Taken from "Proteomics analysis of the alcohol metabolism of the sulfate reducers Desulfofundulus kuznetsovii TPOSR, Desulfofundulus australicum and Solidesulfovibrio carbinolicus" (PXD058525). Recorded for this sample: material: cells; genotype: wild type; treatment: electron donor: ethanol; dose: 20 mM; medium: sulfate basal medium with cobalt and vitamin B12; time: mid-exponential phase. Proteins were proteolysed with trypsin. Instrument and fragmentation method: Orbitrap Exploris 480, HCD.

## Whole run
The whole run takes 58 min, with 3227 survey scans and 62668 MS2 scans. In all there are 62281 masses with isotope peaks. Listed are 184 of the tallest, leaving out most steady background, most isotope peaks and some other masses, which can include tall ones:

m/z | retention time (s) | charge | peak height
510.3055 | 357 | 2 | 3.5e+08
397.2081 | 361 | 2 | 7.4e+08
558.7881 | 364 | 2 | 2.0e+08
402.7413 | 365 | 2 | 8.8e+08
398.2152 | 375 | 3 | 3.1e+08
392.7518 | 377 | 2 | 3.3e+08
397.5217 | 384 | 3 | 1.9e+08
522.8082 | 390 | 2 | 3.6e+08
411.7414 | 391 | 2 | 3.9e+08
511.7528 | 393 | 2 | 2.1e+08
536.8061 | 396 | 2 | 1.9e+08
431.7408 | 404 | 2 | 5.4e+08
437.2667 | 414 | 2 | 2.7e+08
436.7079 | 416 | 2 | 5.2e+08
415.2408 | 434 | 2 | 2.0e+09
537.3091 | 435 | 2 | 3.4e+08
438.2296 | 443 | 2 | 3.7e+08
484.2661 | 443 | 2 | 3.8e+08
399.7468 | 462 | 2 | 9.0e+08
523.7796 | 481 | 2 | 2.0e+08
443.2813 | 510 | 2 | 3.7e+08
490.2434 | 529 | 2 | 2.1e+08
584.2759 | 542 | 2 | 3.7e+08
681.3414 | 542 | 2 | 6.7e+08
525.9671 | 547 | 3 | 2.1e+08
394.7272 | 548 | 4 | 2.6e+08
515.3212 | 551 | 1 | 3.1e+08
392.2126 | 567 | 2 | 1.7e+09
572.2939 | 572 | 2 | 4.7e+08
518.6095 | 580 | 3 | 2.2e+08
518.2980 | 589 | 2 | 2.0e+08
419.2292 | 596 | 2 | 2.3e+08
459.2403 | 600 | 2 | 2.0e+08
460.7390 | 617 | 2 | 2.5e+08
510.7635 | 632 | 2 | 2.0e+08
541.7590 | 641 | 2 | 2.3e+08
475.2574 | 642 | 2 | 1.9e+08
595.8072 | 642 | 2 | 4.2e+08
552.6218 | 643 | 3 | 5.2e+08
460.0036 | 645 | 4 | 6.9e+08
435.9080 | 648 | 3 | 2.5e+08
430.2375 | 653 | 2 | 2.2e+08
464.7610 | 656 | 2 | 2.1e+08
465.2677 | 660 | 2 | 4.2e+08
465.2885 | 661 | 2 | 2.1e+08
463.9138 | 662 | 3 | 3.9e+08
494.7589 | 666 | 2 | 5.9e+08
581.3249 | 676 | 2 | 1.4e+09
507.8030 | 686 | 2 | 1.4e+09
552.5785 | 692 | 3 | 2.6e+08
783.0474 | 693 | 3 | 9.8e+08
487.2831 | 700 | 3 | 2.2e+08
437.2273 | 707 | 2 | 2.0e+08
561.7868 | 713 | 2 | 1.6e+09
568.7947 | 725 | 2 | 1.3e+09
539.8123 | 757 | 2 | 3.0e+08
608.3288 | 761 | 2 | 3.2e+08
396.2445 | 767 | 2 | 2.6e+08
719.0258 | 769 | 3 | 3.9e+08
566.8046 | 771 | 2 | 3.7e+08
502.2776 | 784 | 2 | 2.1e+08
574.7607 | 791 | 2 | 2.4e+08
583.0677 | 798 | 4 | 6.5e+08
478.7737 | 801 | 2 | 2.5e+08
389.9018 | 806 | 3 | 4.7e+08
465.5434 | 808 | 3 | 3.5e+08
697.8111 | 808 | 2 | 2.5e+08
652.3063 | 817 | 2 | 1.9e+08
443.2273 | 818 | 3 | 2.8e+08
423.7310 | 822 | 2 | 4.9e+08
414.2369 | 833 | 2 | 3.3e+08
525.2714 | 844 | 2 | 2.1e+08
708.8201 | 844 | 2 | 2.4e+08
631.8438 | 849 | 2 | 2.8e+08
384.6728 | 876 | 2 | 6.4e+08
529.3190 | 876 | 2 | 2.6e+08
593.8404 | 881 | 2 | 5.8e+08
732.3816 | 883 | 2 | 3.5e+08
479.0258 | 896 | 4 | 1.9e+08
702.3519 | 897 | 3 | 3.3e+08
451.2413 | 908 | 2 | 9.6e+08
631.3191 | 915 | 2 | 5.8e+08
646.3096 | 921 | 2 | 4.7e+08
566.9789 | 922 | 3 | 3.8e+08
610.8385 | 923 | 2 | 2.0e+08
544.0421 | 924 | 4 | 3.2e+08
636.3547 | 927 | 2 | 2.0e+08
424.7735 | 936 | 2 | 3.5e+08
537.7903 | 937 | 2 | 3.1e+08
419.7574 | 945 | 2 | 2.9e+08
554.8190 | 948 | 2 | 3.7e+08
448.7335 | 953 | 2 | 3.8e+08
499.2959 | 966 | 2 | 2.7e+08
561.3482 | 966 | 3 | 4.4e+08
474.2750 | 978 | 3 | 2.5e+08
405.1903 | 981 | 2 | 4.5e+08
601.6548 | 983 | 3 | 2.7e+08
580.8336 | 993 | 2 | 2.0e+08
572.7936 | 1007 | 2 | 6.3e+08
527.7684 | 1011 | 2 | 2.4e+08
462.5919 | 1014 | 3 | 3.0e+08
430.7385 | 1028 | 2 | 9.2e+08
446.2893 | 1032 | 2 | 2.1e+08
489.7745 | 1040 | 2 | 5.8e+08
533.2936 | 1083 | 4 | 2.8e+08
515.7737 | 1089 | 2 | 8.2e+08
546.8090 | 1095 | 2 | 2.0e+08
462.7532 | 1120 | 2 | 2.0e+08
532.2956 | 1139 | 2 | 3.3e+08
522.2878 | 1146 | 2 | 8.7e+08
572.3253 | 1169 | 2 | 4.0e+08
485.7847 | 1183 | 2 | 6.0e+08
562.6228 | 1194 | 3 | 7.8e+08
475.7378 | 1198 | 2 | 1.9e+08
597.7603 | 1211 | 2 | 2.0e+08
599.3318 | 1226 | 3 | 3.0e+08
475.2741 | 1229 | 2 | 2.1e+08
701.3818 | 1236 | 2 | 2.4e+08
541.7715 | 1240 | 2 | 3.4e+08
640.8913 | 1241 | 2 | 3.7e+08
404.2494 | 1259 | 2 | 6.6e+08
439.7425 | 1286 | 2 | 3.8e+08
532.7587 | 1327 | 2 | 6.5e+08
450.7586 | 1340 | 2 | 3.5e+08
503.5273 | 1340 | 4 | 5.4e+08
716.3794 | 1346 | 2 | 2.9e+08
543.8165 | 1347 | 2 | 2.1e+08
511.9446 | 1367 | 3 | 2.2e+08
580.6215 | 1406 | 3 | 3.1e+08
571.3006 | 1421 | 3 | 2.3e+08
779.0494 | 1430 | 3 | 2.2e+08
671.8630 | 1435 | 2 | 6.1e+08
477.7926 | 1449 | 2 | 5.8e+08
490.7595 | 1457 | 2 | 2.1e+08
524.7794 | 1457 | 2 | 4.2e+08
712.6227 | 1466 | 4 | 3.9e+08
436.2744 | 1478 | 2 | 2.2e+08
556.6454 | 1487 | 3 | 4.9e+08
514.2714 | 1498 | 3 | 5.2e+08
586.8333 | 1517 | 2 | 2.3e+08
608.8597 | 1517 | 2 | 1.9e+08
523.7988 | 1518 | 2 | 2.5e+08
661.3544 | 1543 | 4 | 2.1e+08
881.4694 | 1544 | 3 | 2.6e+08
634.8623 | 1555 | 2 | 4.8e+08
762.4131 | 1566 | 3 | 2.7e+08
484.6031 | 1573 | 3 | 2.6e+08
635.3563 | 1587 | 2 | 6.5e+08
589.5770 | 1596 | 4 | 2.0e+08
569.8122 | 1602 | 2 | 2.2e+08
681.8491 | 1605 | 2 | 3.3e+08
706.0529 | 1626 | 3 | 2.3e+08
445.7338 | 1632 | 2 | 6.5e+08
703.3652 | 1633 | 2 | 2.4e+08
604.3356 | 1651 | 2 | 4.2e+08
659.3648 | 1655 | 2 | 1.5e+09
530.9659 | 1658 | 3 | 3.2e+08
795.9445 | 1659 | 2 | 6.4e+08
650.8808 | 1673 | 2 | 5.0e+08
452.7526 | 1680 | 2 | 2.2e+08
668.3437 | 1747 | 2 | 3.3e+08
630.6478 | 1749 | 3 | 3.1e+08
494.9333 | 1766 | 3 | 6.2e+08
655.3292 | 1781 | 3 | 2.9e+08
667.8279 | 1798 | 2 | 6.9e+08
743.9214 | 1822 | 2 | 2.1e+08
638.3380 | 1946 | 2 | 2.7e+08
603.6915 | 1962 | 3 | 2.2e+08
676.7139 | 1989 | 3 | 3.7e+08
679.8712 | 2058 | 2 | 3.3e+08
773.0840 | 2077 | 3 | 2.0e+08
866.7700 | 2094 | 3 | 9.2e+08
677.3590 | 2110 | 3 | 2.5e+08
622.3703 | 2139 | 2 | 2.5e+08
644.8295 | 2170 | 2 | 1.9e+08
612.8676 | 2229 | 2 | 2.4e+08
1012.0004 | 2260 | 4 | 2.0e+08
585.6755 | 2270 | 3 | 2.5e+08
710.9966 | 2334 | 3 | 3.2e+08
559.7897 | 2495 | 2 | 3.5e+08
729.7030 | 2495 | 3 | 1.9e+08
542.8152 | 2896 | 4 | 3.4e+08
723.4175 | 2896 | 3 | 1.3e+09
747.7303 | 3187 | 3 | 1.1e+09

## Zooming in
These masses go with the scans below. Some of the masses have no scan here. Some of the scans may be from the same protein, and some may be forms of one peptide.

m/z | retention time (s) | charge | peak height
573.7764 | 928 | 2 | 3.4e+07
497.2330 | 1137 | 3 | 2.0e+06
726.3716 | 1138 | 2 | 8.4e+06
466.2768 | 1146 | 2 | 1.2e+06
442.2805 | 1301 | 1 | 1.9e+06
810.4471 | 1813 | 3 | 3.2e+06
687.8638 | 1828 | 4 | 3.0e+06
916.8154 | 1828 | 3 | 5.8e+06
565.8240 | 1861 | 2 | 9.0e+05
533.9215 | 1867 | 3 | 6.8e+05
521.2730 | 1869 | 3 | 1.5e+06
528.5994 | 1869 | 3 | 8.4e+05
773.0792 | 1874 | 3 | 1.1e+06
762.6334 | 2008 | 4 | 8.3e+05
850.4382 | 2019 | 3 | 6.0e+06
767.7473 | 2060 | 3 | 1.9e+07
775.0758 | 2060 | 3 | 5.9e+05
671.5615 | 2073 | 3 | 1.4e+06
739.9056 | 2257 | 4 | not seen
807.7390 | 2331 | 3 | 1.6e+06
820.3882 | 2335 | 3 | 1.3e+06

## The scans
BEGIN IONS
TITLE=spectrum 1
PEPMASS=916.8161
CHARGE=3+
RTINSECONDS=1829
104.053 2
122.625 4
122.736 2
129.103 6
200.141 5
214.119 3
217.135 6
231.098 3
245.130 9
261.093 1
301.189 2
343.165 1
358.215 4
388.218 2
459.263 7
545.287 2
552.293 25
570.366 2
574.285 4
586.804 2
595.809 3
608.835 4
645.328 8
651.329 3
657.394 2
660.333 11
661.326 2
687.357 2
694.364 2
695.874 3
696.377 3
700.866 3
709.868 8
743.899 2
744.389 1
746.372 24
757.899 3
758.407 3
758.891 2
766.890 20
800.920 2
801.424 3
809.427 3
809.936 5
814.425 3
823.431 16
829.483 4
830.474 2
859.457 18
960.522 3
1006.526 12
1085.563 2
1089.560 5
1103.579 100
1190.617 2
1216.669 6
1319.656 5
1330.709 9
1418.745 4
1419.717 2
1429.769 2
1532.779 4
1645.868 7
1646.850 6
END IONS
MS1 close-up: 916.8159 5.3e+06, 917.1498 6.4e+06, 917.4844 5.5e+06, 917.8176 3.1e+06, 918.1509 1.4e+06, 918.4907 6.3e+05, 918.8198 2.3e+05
Candidate: AKKELSTAMETEVNLPFITADASGPK 99%
Protein: Chaperone protein DnaK (dnaK, A0A4P6HJ80, Solidesulfovibrio carbinolicus)
Assigned peaks: imm M (104.053), y1-H2O (129.103), b2 (200.141), internal VN (214.119), internal PF-CO (217.135), internal ET (231.098), internal PF (245.130), internal ME (261.093), y3 (301.189), internal EVN (343.165), internal LPF (358.215), y4 (388.218), y5 (459.263), b10^2 (545.287), y11^2 (552.293), b5 (570.366), y6 (574.285), b11-H2O^2 (586.804), b11^2 (595.809), y12^2 (608.835), y7 (645.328), b12-H2O^2 (651.329), b6 (657.394), b12^2 (660.333), b13-H2O^2 (700.866), b13^2 (709.868), y8 (746.372), b14^2 (766.890), b15-H2O^2 (814.425), b15^2 (823.431), b8 (829.483), y9 (859.457), b9 (960.522), y10 (1006.526), y11-H2O (1085.563), b10 (1089.560), y11 (1103.579), b11 (1190.617), y12 (1216.669), b12 (1319.656), y13 (1330.709), y14 (1429.769), b14 (1532.779), b15 (1645.868)

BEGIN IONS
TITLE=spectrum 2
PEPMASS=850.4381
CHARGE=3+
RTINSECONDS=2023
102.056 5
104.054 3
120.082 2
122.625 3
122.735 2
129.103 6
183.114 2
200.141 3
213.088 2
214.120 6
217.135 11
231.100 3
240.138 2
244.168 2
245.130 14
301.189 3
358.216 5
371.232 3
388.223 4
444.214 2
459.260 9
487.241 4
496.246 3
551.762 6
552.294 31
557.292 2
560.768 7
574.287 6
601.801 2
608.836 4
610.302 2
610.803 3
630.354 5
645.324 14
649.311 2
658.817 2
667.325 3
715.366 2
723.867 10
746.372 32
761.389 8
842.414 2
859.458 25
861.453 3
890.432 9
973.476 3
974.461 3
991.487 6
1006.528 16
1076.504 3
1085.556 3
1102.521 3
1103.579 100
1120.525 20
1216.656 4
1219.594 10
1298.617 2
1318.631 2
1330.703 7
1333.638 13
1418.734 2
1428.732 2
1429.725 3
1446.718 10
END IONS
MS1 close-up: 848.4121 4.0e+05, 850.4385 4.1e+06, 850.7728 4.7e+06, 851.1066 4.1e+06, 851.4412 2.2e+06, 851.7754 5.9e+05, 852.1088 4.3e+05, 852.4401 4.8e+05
Against scan 1, this peptide measures about 199.13 Da lighter. Recurring here: that scan's y8, y9, y10, y11, y11^2, y12, y12^2 and y13. Shifted by that mass: that scan's b5 to 371.232 (b3 here), b8 to 630.354 (b6 here), b9 to 761.389 (b7 here), b10 to 890.432 (b8 here), b11 to 991.487 (b9 here).
Candidate: KELSTAMETEVNLPFITADASGPK 99%
Protein: Chaperone protein DnaK (dnaK, A0A4P6HJ80, Solidesulfovibrio carbinolicus)
Assigned peaks: imm E (102.056), imm M (104.054), imm F (120.082), y1-H2O (129.103), internal ET-H2O (213.088), internal VN (214.120), internal PF-CO (217.135), internal ET (231.100), b2-H2O (240.138), y2 (244.168), internal PF (245.130), y3 (301.189), internal LPF (358.216), b3 (371.232), y4 (388.223), internal TEVN (444.214), y5 (459.260), b9-H2O^2 (487.241), b9^2 (496.246), b10-H2O^2 (551.762), y11^2 (552.294), b10^2 (560.768), y6 (574.287), y12^2 (608.836), b11^2 (610.302), b11^2 isotope (610.803), b6 (630.354), y7 (645.324), b12-NH3^2 (658.817), b12^2 (667.325), b13^2 (723.867), y8 (746.372), b7 (761.389), y9 (859.458), b8 (890.432), b9-H2O (973.476), b9-NH3 (974.461), b9 (991.487), y10 (1006.528), b10-H2O (1102.521), y11 (1103.579), b10 (1120.525), y12 (1216.656), b11 (1219.594), y13 (1330.703), b12 (1333.638), a13 (1418.734), b13 (1446.718)

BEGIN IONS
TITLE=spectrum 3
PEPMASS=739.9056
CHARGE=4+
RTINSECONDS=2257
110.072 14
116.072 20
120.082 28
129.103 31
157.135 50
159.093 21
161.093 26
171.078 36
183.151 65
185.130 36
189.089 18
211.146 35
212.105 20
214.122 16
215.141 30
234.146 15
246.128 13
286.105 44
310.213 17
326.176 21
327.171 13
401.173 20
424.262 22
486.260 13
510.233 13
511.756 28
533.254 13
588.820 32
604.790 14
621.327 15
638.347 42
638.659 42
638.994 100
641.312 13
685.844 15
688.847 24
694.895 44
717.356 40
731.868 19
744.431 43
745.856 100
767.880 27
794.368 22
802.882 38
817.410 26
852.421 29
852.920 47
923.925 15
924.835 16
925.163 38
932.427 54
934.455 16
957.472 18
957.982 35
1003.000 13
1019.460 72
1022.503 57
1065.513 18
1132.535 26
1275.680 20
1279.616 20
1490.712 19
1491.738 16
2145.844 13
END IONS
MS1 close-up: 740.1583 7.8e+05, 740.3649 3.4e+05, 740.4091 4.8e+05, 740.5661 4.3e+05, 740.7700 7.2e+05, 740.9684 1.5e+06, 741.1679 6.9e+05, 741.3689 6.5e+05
Candidate: ALADAGLKASDIDEVVLVGGMTRMPLVSK 90%
Protein: Chaperone protein DnaK (dnaK, A0A4P6HJ80, Solidesulfovibrio carbinolicus)
Assigned peaks: y1-H2O (129.103), a2 (157.135), b2 (185.130), y4-NH3^2 (215.141), y2 (234.146), y11^2 (588.820), b13^2 (621.327), y12^2 (638.347), b14^2 (685.844), y13^2 (694.895), y14^2 (744.431), y27^3 (924.835), y27^3 isotope (925.163)

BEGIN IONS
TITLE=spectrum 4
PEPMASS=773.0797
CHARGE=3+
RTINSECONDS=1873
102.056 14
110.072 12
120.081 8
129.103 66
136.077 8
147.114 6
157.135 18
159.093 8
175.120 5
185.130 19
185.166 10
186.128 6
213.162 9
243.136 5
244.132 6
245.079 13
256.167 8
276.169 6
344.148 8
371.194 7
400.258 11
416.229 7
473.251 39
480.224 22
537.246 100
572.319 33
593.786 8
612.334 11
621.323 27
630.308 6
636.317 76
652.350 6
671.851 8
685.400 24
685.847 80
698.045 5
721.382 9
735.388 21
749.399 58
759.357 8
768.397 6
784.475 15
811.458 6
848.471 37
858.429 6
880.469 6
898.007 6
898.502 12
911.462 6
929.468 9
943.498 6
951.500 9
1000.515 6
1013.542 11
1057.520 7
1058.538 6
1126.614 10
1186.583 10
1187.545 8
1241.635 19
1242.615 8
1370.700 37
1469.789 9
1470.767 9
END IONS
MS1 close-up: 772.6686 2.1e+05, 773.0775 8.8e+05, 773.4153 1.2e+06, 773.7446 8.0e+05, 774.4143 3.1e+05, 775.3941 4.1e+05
Relative to scan 3, the neutral mass is about 639.38 Da lighter. The peaks in common include scan 3's b2, b13^2 and b14^2.
Candidate: ALADAGLKASDIDEVVLVGGM[Oxidation]TR 99%
Protein: Chaperone protein DnaK (dnaK, A0A4P6HJ80, Solidesulfovibrio carbinolicus)
Assigned peaks: imm E (102.056), a2 (157.135), y1 (175.120), b2 (185.130), internal VL-CO (185.166), internal VL (213.162), internal DE (245.079), b3 (256.167), y2 (276.169), internal DID (344.148), b4 (371.194), internal LKAS (400.258), y8-NH3^2 (416.229), y5-CH4SO (473.251), y4 (480.224), y5 (537.246), y6-CH4SO (572.319), b7 (612.334), b13^2 (621.323), y6 (636.317), y7-CH4SO (685.400), b14^2 (685.847), b15^2 (735.388), y7 (749.399), y8-CH4SO (784.475), b9 (811.458), y8 (848.471), b10 (898.502), b11 (1013.542), y21-NH3^2 (1058.538), b12 (1126.614), b13 (1241.635), b14 (1370.700)

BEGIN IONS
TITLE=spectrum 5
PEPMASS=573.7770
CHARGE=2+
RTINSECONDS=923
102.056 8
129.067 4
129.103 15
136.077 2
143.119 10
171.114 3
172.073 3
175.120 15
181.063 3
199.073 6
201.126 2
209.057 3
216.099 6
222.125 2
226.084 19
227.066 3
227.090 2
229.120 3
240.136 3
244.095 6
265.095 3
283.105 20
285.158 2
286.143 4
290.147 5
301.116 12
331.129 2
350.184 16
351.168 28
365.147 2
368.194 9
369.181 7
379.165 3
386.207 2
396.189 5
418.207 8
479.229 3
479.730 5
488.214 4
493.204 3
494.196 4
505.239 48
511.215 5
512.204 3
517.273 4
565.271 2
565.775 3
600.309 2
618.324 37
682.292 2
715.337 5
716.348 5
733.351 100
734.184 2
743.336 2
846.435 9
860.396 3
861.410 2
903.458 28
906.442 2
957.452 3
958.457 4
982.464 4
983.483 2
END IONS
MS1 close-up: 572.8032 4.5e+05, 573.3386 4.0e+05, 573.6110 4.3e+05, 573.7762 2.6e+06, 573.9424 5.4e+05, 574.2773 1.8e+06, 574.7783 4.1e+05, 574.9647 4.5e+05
Candidate: ENGIDLSQDR 99%
Protein: Chaperone protein DnaK (dnaK, A0A4P6HJ80, Solidesulfovibrio carbinolicus)
Assigned peaks: a1 (102.056), internal GI-CO (143.119), internal GI (171.114), internal NG (172.073), y1 (175.120), internal LS (201.126), a2 (216.099), b2-H2O (226.084), b2-NH3 (227.066), internal ID (229.120), b2 (244.095), b3-H2O (283.105), internal NGI (285.158), internal GID (286.143), y2 (290.147), b3 (301.116), internal SQD (331.129), b4-H2O (396.189), y3 (418.207), y4-NH3 (488.214), y4 (505.239), b5-H2O (511.215), b5-NH3 (512.204), y5-H2O (600.309), y5 (618.324), y6-H2O (715.337), y6 (733.351), y7 (846.435), y8 (903.458)

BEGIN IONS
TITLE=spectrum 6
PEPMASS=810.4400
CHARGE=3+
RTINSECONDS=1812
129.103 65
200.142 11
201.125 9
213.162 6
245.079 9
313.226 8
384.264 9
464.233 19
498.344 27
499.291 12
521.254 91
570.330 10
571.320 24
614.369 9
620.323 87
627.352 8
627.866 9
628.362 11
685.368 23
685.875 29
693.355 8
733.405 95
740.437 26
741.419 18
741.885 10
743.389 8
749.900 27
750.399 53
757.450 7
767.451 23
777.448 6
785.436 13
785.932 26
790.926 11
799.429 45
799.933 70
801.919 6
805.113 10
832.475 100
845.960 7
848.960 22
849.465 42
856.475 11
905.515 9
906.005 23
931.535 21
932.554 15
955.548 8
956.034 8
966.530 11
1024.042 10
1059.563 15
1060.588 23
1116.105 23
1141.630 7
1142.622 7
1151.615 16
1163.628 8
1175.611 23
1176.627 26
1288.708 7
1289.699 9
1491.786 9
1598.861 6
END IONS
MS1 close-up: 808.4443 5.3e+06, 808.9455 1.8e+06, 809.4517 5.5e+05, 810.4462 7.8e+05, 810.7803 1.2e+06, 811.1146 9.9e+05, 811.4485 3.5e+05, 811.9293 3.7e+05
Candidate: KALADAGLKASDIDEVVLVGGMTR 90%
Protein: Chaperone protein DnaK (dnaK, A0A4P6HJ80, Solidesulfovibrio carbinolicus)
Assigned peaks: b2 (200.142), internal VL (213.162), internal DE (245.079), b3 (313.226), b4 (384.264), y4 (464.233), b5 (499.291), y5 (521.254), b6 (570.330), b12^2 (571.320), y6 (620.323), b7 (627.352), b13^2 (627.866), b13^2 isotope (628.362), b14^2 (685.368), b14^2 isotope (685.875), y13-H2O^2 (693.355), y7 (733.405), b8 (740.437), b15^2 (749.900), b16-NH3^2 (790.926), b16^2 (799.429), b16^2 isotope (799.933), y8 (832.475), b17^2 (848.960), b17^2 isotope (849.465), b18^2 (905.515), y9 (931.535), y10 (1060.588), b12 (1141.630), y23-NH3^2 (1142.622), y11 (1175.611), y12 (1288.708)

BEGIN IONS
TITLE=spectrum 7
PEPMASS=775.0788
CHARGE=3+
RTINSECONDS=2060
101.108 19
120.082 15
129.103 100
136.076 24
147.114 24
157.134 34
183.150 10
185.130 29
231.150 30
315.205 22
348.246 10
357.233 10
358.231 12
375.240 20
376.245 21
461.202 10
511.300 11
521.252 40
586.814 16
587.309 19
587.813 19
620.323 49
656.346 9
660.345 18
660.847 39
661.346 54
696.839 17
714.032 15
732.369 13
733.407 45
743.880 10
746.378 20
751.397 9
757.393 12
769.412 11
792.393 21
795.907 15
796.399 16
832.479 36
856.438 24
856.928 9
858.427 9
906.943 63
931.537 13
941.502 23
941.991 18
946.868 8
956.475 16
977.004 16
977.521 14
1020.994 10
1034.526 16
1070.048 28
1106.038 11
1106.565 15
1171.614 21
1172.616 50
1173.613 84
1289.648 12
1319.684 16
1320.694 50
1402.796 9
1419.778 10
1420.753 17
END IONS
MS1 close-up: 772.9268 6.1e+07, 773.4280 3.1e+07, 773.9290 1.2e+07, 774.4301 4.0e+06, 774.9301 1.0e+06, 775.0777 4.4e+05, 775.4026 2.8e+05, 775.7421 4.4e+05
Against scan 6, the neutral mass is about 106.08 Da lighter. The peaks in common include that scan's y5, y6, y7, y8 and y9. Shifted by that mass, divided by the ion's charge: that scan's b16^2 to 746.378 (b15^2 here), b17^2 to 795.907 (b16^2 here).
Candidate: ALADAGLKASDIDEVVLVGGMTR with a sodium ion in place of a proton (+21.982 Da); the site is not settled 90%
Protein: Chaperone protein DnaK (dnaK, A0A4P6HJ80, Solidesulfovibrio carbinolicus)
Assigned peaks: imm K (101.108), a2 (157.134), b2 (185.130), y5 (521.252), y6 (620.323), b14^2 (696.839), y7 (733.407), b15^2 (746.378), y22^3 (751.397), precursor-NH3^3 (769.412), y15^2 (792.393), b16^2 (795.907), y8 (832.479), y16^2 (856.438), y9 (931.537), y18^2 (941.502), y19^2 (977.004), y20^2 (1034.526), y21^2 (1070.048)

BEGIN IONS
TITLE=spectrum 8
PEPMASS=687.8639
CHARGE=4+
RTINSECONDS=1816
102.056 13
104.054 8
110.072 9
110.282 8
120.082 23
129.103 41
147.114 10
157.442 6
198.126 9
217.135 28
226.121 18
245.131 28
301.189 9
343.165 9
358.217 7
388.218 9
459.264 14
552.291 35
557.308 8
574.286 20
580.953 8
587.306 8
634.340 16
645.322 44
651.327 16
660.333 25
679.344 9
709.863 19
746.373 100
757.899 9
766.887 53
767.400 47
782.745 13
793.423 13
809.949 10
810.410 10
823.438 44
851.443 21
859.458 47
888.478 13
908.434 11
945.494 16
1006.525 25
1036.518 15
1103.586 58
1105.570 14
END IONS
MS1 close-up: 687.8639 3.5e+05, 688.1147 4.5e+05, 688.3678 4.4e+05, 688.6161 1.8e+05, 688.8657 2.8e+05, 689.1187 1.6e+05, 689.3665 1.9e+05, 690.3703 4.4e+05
The same neutral mass as scan 1, in a different charge state and at about the same time. Recurring here: scan 1's y5, y6, y7, y8, y9, y10, y11 and y11^2.
Candidate: AKKELSTAMETEVNLPFITADASGPK 99%
Protein: Chaperone protein DnaK (dnaK, A0A4P6HJ80, Solidesulfovibrio carbinolicus)
Assigned peaks: imm E (102.056), imm M (104.054), imm F (120.082), y1-H2O (129.103), y1 (147.114), internal PF-CO (217.135), internal PF (245.131), y3 (301.189), internal EVN (343.165), internal LPF (358.217), y4 (388.218), y5 (459.264), y11^2 (552.291), y6 (574.286), b11-NH3^2 (587.306), y7 (645.322), b12-H2O^2 (651.327), b12^2 (660.333), b13^2 (709.863), y8 (746.373), b14^2 (766.887), b15^2 (823.438), y9 (859.458), b17^2 (945.494), y10 (1006.525), y11 (1103.586)

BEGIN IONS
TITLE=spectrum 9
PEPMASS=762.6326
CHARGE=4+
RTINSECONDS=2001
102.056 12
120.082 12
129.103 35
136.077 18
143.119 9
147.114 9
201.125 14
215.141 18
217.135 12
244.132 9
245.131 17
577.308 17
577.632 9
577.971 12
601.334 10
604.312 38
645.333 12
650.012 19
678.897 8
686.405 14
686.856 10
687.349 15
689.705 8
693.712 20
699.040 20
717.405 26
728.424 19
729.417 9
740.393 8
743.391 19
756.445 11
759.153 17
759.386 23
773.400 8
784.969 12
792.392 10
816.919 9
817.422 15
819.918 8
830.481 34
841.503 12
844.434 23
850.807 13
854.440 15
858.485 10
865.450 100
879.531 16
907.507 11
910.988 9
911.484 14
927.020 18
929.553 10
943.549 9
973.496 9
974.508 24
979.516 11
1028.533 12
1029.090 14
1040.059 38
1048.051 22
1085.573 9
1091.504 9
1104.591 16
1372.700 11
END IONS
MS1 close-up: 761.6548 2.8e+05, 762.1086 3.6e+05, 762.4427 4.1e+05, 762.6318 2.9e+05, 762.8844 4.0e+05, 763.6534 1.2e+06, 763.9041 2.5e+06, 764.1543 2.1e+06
Candidate: ELSTAMETEVNLPFITADASGPKHMMVK 90%
Protein: Chaperone protein DnaK (dnaK, A0A4P6HJ80, Solidesulfovibrio carbinolicus)
Assigned peaks: a1 (102.056), imm F (120.082), y1-H2O (129.103), y1 (147.114), a2 (215.141), y16^3 (577.308), y5 (645.333), y13^2 (686.856), y14^2 (743.391), y15^2 (816.919), y15^2 isotope (817.422), y16^2 (865.450), y27^3 (973.496), y10 (1085.573), b10 (1091.504), y13 (1372.700)

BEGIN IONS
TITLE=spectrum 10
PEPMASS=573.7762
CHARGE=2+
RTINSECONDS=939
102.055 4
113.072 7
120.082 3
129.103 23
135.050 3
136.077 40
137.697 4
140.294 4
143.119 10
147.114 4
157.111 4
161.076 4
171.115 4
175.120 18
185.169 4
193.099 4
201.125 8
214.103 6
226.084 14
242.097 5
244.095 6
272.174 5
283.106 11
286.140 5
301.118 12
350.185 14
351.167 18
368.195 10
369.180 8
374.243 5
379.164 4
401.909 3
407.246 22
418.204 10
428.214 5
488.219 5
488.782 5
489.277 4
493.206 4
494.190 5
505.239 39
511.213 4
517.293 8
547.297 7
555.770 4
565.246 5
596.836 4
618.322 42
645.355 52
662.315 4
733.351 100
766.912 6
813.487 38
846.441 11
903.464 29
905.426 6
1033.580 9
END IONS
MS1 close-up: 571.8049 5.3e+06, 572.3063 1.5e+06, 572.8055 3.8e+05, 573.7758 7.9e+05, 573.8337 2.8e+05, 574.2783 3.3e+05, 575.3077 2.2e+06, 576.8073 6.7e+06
Same precursor as scan 5 and at about the same time. Recurring here: scan 5's b3, y1, y3, y4, y5, y6, y7 and y8.
Candidate: ENGIDLSQDR 99%
Protein: Chaperone protein DnaK (dnaK, A0A4P6HJ80, Solidesulfovibrio carbinolicus)
Assigned peaks: a1 (102.055), internal GI-CO (143.119), y1-H2O (157.111), internal GI (171.115), y1 (175.120), internal LS (201.125), b2-H2O (226.084), b2 (244.095), b3-H2O (283.106), internal GID (286.140), b3 (301.118), y3 (418.204), y4-NH3 (488.219), y4 (505.239), b5-H2O (511.213), y5 (618.322), y6 (733.351), y7 (846.441), y8 (903.464)

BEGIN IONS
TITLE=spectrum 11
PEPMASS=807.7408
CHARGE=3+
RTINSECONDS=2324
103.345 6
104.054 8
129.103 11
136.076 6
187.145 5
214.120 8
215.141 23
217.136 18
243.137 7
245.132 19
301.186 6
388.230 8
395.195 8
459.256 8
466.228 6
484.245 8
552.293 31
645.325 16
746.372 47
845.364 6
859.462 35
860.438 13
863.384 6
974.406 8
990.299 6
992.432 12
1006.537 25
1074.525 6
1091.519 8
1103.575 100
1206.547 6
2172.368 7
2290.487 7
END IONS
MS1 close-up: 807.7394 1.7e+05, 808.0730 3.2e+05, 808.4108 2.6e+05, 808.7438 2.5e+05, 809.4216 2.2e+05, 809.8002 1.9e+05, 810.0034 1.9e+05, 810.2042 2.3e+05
Compared with scan 2, this peptide measures about 128.09 Da lighter. Recurring here: scan 2's y3, y5, y7, y8, y9, y10, y11 and y11^2. Shifted by that mass: that scan's b3 to 243.137 (b2 here), b9 to 863.384 (b8 here), b10 to 992.432 (b9 here), b11 to 1091.519 (b10 here).
Candidate: ELSTAMETEVNLPFITADASGPK 90%
Protein: Chaperone protein DnaK (dnaK, A0A4P6HJ80, Solidesulfovibrio carbinolicus)
Assigned peaks: imm M (104.054), y1-H2O (129.103), internal VN (214.120), a2 (215.141), internal PF-CO (217.136), b2 (243.137), internal PF (245.132), y3 (301.186), y5 (459.256), b5-H2O (484.245), y11^2 (552.293), y7 (645.325), y8 (746.372), b8-H2O (845.364), y9 (859.462), b8 (863.384), b9-H2O (974.406), b9 (992.432), y10 (1006.537), b10 (1091.519), y11 (1103.575)

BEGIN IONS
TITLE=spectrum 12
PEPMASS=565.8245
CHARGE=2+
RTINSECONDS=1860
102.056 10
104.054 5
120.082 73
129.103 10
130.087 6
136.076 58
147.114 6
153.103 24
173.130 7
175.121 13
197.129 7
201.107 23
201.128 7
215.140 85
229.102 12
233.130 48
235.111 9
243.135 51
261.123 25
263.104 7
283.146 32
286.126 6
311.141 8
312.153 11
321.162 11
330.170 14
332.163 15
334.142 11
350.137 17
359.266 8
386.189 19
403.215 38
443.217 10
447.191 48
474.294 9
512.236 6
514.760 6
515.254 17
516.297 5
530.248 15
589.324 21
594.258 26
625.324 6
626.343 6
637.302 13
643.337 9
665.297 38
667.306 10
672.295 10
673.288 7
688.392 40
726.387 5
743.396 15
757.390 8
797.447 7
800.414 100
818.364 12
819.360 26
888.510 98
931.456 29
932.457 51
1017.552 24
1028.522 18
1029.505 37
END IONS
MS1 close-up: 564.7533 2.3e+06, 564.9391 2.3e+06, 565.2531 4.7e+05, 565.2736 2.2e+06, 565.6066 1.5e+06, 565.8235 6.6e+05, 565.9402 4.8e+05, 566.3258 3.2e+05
Candidate: LESLVDDLVK 99%
Protein: Chaperone protein DnaK (dnaK, A0A4P6HJ80, Solidesulfovibrio carbinolicus)
Assigned peaks: imm E (102.056), y1-H2O (129.103), y1-NH3 (130.087), y1 (147.114), a2 (215.140), b2 (243.135), b3 (330.170), y3 (359.266), internal LVDD (443.217), y4 (474.294), y5 (589.324), y6 (688.392), y8 (888.510), y9 (1017.552)

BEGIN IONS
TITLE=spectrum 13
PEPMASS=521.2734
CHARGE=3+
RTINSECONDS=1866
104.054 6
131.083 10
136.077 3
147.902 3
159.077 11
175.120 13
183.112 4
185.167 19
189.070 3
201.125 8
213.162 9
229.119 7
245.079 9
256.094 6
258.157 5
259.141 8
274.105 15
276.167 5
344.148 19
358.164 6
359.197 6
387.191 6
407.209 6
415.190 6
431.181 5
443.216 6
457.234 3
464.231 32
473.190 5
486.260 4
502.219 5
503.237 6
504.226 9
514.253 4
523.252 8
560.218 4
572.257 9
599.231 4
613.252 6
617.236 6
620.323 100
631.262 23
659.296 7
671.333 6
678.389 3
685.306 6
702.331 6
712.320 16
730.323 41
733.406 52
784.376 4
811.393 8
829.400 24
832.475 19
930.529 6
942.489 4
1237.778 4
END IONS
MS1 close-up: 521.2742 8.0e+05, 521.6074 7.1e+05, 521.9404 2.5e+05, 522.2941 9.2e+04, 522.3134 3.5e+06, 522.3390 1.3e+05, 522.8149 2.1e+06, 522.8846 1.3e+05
Compared with scan 6, the neutral mass is about 867.50 Da lighter. Recurring here: scan 6's y4, y6, y7 and y8.
Candidate: ASDIDEVVLVGGMTR 99%
Protein: Chaperone protein DnaK (dnaK, A0A4P6HJ80, Solidesulfovibrio carbinolicus)
Assigned peaks: imm M (104.054), a2 (131.083), b2 (159.077), y1 (175.120), internal VL-CO (185.167), internal GM (189.070), internal DI-CO (201.125), internal VL (213.162), internal DI (229.119), internal DE (245.079), b3-H2O (256.094), y2-H2O (258.157), y2-NH3 (259.141), b3 (274.105), y2 (276.167), internal DID (344.148), internal IDE (358.164), a4 (359.197), b4 (387.191), y3 (407.209), internal SDID (431.181), internal DEVV (443.216), internal IDEV (457.234), y4 (464.231), internal DIDE (473.190), b5 (502.219), y5-H2O (503.237), y5-NH3 (504.226), b6-H2O (613.252), y6 (620.323), b6 (631.262), a7 (702.331), b7-H2O (712.320), b7 (730.323), y7 (733.406), b8-H2O (811.393), b8 (829.400), y8 (832.475), b9 (942.489)

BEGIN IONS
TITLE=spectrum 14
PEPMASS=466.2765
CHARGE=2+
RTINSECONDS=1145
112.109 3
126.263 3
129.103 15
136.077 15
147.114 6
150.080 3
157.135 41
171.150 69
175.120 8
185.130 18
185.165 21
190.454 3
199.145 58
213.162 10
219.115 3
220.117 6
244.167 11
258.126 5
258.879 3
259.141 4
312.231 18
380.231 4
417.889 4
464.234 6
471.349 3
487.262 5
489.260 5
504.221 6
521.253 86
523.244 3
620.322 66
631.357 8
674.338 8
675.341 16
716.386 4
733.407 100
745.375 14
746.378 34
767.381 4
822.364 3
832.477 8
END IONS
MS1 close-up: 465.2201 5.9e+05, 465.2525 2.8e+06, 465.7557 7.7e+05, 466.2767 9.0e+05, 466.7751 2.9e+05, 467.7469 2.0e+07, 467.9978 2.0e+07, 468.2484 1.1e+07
Relative to scan 13, this peptide measures about 630.26 Da lighter. The peaks in common include that scan's y1, y4, y6, y7 and y8. Moved by the same mass: that scan's b8 to 199.145 (b2 here), b9 to 312.231 (b3 here).
Candidate: VVLVGGMTR 99%
Protein: Chaperone protein DnaK (dnaK, A0A4P6HJ80, Solidesulfovibrio carbinolicus)
Assigned peaks: a2 (171.150), y1 (175.120), internal VL-CO (185.165), b2 (199.145), internal VL (213.162), y2-NH3 (259.141), b3 (312.231), y4 (464.234), y5 (521.253), y6 (620.322), y7-NH3 (716.386), y7 (733.407), y8 (832.477)

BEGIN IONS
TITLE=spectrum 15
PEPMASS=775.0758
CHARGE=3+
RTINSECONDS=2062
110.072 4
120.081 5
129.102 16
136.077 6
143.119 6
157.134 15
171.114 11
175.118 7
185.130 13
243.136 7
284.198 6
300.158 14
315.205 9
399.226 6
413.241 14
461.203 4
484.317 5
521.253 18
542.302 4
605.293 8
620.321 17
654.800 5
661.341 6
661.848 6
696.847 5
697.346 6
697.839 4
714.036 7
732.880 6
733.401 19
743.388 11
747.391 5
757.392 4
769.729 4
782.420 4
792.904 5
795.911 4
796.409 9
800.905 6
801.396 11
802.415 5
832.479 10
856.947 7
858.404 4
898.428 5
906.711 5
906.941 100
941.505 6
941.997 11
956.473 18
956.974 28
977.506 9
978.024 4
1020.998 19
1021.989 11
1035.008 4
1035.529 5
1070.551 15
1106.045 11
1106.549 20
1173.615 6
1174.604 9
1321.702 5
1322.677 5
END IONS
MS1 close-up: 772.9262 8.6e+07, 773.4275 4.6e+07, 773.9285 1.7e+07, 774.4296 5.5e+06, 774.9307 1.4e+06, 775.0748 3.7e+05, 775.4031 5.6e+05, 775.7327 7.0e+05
Candidate: ALADAGLKASDIDEVVLVGGMTR with a sodium ion in place of a proton (+21.982 Da) (unlocalised) 40%
Protein: Chaperone protein DnaK (dnaK, A0A4P6HJ80, Solidesulfovibrio carbinolicus), if the peptide is right
Assigned peaks: a2 (157.134), y1 (175.118), b2 (185.130), y5 (521.253), y6 (620.321), b14^2 (696.847), b14^2 isotope (697.346), y7 (733.401), b16^2 (795.911), y8 (832.479), y18^2 (941.505)

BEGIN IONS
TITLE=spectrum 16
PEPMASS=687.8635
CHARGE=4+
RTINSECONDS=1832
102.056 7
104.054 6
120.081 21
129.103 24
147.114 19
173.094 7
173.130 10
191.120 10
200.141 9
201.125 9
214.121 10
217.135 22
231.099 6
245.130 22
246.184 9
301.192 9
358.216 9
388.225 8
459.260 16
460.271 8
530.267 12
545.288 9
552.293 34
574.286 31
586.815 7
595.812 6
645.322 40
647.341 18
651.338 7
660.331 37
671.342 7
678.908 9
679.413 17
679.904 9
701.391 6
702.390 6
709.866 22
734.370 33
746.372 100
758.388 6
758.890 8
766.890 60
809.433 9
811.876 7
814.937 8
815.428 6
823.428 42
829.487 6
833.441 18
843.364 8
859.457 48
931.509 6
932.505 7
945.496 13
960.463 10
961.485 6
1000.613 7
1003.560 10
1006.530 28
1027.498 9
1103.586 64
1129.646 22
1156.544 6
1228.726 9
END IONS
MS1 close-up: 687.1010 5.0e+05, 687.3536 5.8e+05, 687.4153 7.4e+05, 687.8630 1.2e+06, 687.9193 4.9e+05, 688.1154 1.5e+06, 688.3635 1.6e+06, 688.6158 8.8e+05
The same neutral mass as scan 1, in a different charge state and at about the same time. The peaks in common include that scan's y5, y6, y7, y8, y9, y10, y11 and y11^2.
Candidate: AKKELSTAMETEVNLPFITADASGPK 99%
Protein: Chaperone protein DnaK (dnaK, A0A4P6HJ80, Solidesulfovibrio carbinolicus)
Assigned peaks: imm E (102.056), imm M (104.054), imm F (120.081), y1-H2O (129.103), y1 (147.114), internal TA (173.094), internal LS-CO (173.130), b2 (200.141), internal LS (201.125), internal VN (214.121), internal PF-CO (217.135), internal ET (231.099), internal PF (245.130), y3 (301.192), internal LPF (358.216), y4 (388.225), y5 (459.260), b10^2 (545.288), y11^2 (552.293), y6 (574.286), b11-H2O^2 (586.815), b11^2 (595.812), y7 (645.322), b12-H2O^2 (651.338), b12^2 (660.331), b13^2 (709.866), y8 (746.372), b14-NH3^2 (758.388), b14-NH3^2 isotope (758.890), b14^2 (766.890), b15^2 (823.428), b8 (829.487), y9 (859.457), b17^2 (945.496), y10 (1006.530), y11 (1103.586)

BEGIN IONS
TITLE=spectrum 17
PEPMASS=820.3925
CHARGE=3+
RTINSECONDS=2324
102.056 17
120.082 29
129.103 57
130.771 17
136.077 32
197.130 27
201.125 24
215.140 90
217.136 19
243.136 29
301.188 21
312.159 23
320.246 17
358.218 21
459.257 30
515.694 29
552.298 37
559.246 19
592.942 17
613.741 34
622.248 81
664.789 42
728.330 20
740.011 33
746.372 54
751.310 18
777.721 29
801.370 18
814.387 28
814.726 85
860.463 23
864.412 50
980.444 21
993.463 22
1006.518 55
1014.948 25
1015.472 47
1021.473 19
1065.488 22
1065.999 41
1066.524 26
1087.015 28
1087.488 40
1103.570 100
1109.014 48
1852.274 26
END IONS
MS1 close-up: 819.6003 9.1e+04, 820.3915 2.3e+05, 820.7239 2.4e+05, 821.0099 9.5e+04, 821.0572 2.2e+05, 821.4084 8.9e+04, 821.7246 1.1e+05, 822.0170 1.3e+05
Candidate: ELSTAMETEVNLPFITADASGPK with a calcium ion in place of two protons (+37.947 Da) (unlocalised) 40%
Protein: Chaperone protein DnaK (dnaK, A0A4P6HJ80, Solidesulfovibrio carbinolicus), if the peptide is right
Assigned peaks: a1 (102.056), imm F (120.082), y1-H2O (129.103), a2 (215.140), b2 (243.136), y3 (301.188), b3-H2O (312.159), y5 (459.257), y11^2 (552.298), y8 (746.372), precursor-H2O^3 (814.387), y10 (1006.518), y19^2 (1014.948), y20^2 (1065.488), y11 (1103.570), y21^2 (1109.014)

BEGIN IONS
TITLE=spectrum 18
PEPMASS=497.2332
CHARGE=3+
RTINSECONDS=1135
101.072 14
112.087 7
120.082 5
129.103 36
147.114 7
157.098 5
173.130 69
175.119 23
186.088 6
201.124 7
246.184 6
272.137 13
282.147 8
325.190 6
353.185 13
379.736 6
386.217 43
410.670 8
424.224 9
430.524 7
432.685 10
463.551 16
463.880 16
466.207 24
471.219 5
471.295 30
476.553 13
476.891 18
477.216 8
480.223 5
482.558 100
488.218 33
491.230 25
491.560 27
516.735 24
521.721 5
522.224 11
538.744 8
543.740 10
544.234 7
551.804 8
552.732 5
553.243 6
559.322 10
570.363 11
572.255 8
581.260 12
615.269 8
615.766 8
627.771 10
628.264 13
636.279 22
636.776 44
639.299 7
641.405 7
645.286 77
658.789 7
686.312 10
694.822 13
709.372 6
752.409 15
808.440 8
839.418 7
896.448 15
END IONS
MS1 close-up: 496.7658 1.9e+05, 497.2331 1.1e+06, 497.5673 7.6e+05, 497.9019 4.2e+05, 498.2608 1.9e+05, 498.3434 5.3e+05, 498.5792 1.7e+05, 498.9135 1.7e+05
Candidate: TVQEFFGKEPNR and a calcium ion in place of two protons (+37.947 Da), position not fixed by the fragments 90%
Protein: Chaperone protein DnaK (dnaK, A0A4P6HJ80, Solidesulfovibrio carbinolicus)
Assigned peaks: imm Q (101.072), imm R-NH3 (112.087), imm F (120.082), a2 (173.130), y1 (175.119), b2 (201.124), y2-NH3 (272.137), y3 (386.217), y7^2 (424.224), y10^3 (430.524), y11^3 (463.551), b8^2 (488.218), precursor-H2O^3 (491.230), precursor-NH3^3 (491.560), b9-H2O^2 (543.740), b9-NH3^2 (544.234), y9-H2O^2 (572.255), y9^2 (581.260), y10-H2O^2 (636.279), y10-NH3^2 (636.776), y10^2 (645.286), y11-NH3^2 (686.312), y11^2 (694.822)

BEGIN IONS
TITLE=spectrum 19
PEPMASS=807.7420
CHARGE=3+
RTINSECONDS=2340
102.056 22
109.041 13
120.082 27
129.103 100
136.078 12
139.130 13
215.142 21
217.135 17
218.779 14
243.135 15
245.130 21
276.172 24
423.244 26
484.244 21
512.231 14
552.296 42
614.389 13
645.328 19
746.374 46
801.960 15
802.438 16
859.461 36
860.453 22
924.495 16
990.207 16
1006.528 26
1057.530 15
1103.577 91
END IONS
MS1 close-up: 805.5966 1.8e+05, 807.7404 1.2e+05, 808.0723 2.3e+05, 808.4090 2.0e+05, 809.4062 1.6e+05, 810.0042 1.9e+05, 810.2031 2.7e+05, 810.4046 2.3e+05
The same precursor as scan 11 and at about the same time. Shared peaks include that scan's b2, y7, y8, y9, y10, y11 and y11^2.
Candidate: ELSTAMETEVNLPFITADASGPK 90%
Protein: Chaperone protein DnaK (dnaK, A0A4P6HJ80, Solidesulfovibrio carbinolicus)
Assigned peaks: a1 (102.056), imm F (120.082), y1-H2O (129.103), a2 (215.142), internal PF-CO (217.135), b2 (243.135), internal PF (245.130), b5-H2O (484.244), y11^2 (552.296), y7 (645.328), y8 (746.374), y9 (859.461), y10 (1006.528), y11 (1103.577)

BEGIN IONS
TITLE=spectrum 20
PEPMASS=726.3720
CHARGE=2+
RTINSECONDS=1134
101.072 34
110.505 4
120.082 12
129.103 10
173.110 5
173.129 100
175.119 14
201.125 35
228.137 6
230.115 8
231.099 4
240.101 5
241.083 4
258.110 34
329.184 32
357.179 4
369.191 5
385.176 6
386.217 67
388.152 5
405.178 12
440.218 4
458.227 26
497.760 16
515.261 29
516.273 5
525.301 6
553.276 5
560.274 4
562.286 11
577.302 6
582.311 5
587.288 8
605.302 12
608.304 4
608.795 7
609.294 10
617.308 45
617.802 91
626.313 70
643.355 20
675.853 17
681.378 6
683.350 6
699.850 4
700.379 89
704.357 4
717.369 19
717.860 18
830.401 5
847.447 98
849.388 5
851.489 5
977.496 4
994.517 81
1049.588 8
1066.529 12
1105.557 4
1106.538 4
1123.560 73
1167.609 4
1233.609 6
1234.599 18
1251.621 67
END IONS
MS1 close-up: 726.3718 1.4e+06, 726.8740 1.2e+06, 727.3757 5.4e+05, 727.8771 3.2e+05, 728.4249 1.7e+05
Compared with scan 18, this peptide measures about 37.95 Da lighter. Shared peaks include that scan's b2, y1 and y3. Moved by the same mass, divided by the ion's charge: that scan's y9^2 to 562.286, y10^2 to 626.313, y11^2 to 675.853.
Candidate: TVQEFFGKEPNR 99%
Protein: Chaperone protein DnaK (dnaK, A0A4P6HJ80, Solidesulfovibrio carbinolicus)
Assigned peaks: imm Q (101.072), imm F (120.082), a2 (173.129), y1 (175.119), b2 (201.125), internal VQ (228.137), internal QE-CO (230.115), internal QE-H2O (240.101), internal QE (258.110), b3 (329.184), internal VQE (357.179), y3-NH3 (369.191), y3 (386.217), internal QEF (405.178), b4-H2O (440.218), b4 (458.227), y8^2 (497.760), y4 (515.261), y9-H2O^2 (553.276), y9^2 (562.286), a5 (577.302), b5-H2O (587.288), b5 (605.302), y10-H2O^2 (617.308), y10-NH3^2 (617.802), y10^2 (626.313), y5 (643.355), y11^2 (675.853), y6-NH3 (683.350), y6 (700.379), precursor-H2O^2 (717.369), precursor-NH3^2 (717.860), y7 (847.447), y8-NH3 (977.496), y8 (994.517), b9 (1066.529), y9-H2O (1105.557), y9-NH3 (1106.538), y9 (1123.560), y10-H2O (1233.609), y10-NH3 (1234.599), y10 (1251.621)

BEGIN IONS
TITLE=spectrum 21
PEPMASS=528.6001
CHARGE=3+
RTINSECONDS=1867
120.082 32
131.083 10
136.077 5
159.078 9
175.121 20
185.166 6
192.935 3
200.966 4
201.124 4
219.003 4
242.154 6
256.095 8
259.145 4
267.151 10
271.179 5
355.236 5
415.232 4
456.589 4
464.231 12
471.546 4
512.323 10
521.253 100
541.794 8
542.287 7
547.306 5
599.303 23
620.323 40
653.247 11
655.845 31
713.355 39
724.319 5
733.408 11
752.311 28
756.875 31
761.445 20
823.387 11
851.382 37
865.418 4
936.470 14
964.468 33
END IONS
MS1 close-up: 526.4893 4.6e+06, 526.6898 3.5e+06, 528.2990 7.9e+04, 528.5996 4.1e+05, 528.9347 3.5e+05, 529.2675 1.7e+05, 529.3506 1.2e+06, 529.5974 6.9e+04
Relative to scan 13, this peptide measures about 21.98 Da heavier. Recurring here: scan 13's b2, y1, y4, y6 and y7. Moved by the same mass: that scan's b6 to 653.247, b7 to 752.311, b8 to 851.382, b9 to 964.468.
Candidate: ASDIDEVVLVGGMTR, carrying a sodium ion in place of a proton (+21.982 Da) at an undetermined site 90%
Protein: Chaperone protein DnaK (dnaK, A0A4P6HJ80, Solidesulfovibrio carbinolicus)
Assigned peaks: a2 (131.083), b2 (159.078), y1 (175.121), b3-H2O (256.095), y2-NH3 (259.145), y4 (464.231), y5 (521.253), y10^2 (541.794), y11^2 (599.303), y6 (620.323), b6 (653.247), y12^2 (655.845), y13^2 (713.355), a7 (724.319), y7 (733.408), b7 (752.311), y14^2 (756.875), a8 (823.387), b8 (851.382), a9 (936.470), b9 (964.468)

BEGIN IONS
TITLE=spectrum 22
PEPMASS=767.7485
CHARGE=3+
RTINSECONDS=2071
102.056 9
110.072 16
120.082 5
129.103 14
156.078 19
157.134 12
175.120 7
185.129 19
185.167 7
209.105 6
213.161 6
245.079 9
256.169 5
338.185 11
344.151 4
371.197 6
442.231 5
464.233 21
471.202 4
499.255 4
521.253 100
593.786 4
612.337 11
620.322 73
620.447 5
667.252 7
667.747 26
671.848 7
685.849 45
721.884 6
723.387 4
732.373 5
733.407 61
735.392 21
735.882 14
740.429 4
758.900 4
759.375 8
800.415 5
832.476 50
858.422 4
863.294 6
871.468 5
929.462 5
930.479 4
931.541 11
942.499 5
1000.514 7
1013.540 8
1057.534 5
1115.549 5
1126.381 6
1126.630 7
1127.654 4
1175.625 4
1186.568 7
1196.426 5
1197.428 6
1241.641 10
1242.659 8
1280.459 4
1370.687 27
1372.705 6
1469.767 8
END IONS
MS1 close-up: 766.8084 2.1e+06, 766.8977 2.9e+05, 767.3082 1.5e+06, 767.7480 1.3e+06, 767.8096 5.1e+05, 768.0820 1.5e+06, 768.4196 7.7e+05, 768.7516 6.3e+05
Against scan 4, the neutral mass is about 15.99 Da lighter. Recurring here: scan 4's b7, b11, b12, b13, b14, b14^2, b15^2 and y1. Shifted by that mass: scan 4's y4 to 464.233, y5 to 521.253, y6 to 620.322, y7 to 733.407, y8 to 832.476.
Candidate: ALADAGLKASDIDEVVLVGGMTR 99%
Protein: Chaperone protein DnaK (dnaK, A0A4P6HJ80, Solidesulfovibrio carbinolicus)
Assigned peaks: imm E (102.056), a2 (157.134), y1 (175.120), b2 (185.129), internal VL-CO (185.167), internal VL (213.161), internal DE (245.079), b3 (256.169), b4 (371.197), b5 (442.231), y4 (464.233), b6 (499.255), y5 (521.253), b7 (612.337), y6 (620.322), b14^2 (685.849), y7 (733.407), b15^2 (735.392), b8 (740.429), y8 (832.476), y9 (931.541), b11 (1013.540), b12 (1126.630), y11 (1175.625), b13 (1241.641), b14 (1370.687), b15 (1469.767)

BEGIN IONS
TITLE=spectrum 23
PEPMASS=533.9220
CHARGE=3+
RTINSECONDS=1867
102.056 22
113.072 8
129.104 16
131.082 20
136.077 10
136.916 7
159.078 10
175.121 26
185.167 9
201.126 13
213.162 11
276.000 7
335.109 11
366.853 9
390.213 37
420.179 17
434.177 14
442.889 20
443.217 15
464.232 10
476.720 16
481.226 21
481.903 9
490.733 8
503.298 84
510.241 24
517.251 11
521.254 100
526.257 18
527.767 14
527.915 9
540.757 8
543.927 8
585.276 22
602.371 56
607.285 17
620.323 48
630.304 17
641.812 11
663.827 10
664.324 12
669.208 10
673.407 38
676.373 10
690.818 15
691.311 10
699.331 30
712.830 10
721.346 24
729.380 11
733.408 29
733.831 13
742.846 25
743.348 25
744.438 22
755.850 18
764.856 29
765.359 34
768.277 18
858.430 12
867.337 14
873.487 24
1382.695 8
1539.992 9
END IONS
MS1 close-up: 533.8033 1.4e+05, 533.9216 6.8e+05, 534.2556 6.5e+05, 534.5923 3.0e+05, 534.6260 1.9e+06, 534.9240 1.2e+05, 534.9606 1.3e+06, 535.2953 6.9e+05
Relative to scan 13, this peptide measures about 37.95 Da heavier. Recurring here: that scan's b2, y1, y4, y6 and y7. Moved by the same mass: that scan's b6 to 669.208, b7 to 768.277.
Candidate: ASDIDEVVLVGGMTR and a calcium ion in place of two protons (+37.947 Da), position not fixed by the fragments 90%
Protein: Chaperone protein DnaK (dnaK, A0A4P6HJ80, Solidesulfovibrio carbinolicus)
Assigned peaks: imm E (102.056), a2 (131.082), b2 (159.078), y1 (175.121), y12^3 (442.889), y4 (464.232), y14^3 (510.241), y5 (521.254), precursor-H2O^3 (527.915), y11^2 (607.285), y6 (620.323), y12^2 (663.827), y12^2 isotope (664.324), b6 (669.208), y13-NH3^2 (712.830), y13^2 (721.346), y7 (733.408), y14-H2O^2 (755.850), y14^2 (764.856), y14^2 isotope (765.359), b7 (768.277)

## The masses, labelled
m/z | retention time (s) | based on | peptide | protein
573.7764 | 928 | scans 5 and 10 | ENGIDLSQDR | dnaK
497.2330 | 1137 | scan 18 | TVQEFFGKEPNR and a calcium ion in place of two protons (+37.947 Da), position not fixed by the fragments | dnaK
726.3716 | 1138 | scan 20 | TVQEFFGKEPNR | dnaK
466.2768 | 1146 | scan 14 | VVLVGGMTR | dnaK
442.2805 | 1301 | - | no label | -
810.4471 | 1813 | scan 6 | KALADAGLKASDIDEVVLVGGMTR | dnaK
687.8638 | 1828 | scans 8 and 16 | AKKELSTAMETEVNLPFITADASGPK | dnaK
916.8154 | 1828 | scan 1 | AKKELSTAMETEVNLPFITADASGPK | dnaK
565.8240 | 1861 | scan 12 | LESLVDDLVK | dnaK
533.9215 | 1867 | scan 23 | ASDIDEVVLVGGMTR with a calcium ion in place of two protons (+37.947 Da) (unlocalised) | dnaK
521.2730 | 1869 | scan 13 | ASDIDEVVLVGGMTR | dnaK
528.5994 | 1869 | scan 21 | ASDIDEVVLVGGMTR with a sodium ion in place of a proton (+21.982 Da) (unlocalised) | dnaK
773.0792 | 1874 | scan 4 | ALADAGLKASDIDEVVLVGGM[Oxidation]TR | dnaK
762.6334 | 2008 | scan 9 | ELSTAMETEVNLPFITADASGPKHMMVK | dnaK
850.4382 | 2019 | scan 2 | KELSTAMETEVNLPFITADASGPK | dnaK
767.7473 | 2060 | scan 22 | ALADAGLKASDIDEVVLVGGMTR | dnaK
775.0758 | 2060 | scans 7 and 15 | ALADAGLKASDIDEVVLVGGMTR, carrying a sodium ion in place of a proton (+21.982 Da) at an undetermined site | dnaK
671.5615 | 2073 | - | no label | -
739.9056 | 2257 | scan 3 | ALADAGLKASDIDEVVLVGGMTRMPLVSK | dnaK
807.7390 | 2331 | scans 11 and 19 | ELSTAMETEVNLPFITADASGPK | dnaK
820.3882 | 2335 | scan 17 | ELSTAMETEVNLPFITADASGPK plus a calcium ion in place of two protons (+37.947 Da), site not determined (only a guess) | dnaK, if the peptide is right

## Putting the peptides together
- Scans 1, 2, 3, 4, 5, 6, 7, 8, 9, 10, 11, 12, 13, 14, 16, 18, 19, 20, 21, 22 and 23: 12 peptides of Chaperone protein DnaK (dnaK, A0A4P6HJ80, Solidesulfovibrio carbinolicus). These scans cover residues 240-249, 262-292, 298-307 and 315-356 of its 637 residues. Scans 15 and 17 may belong here too.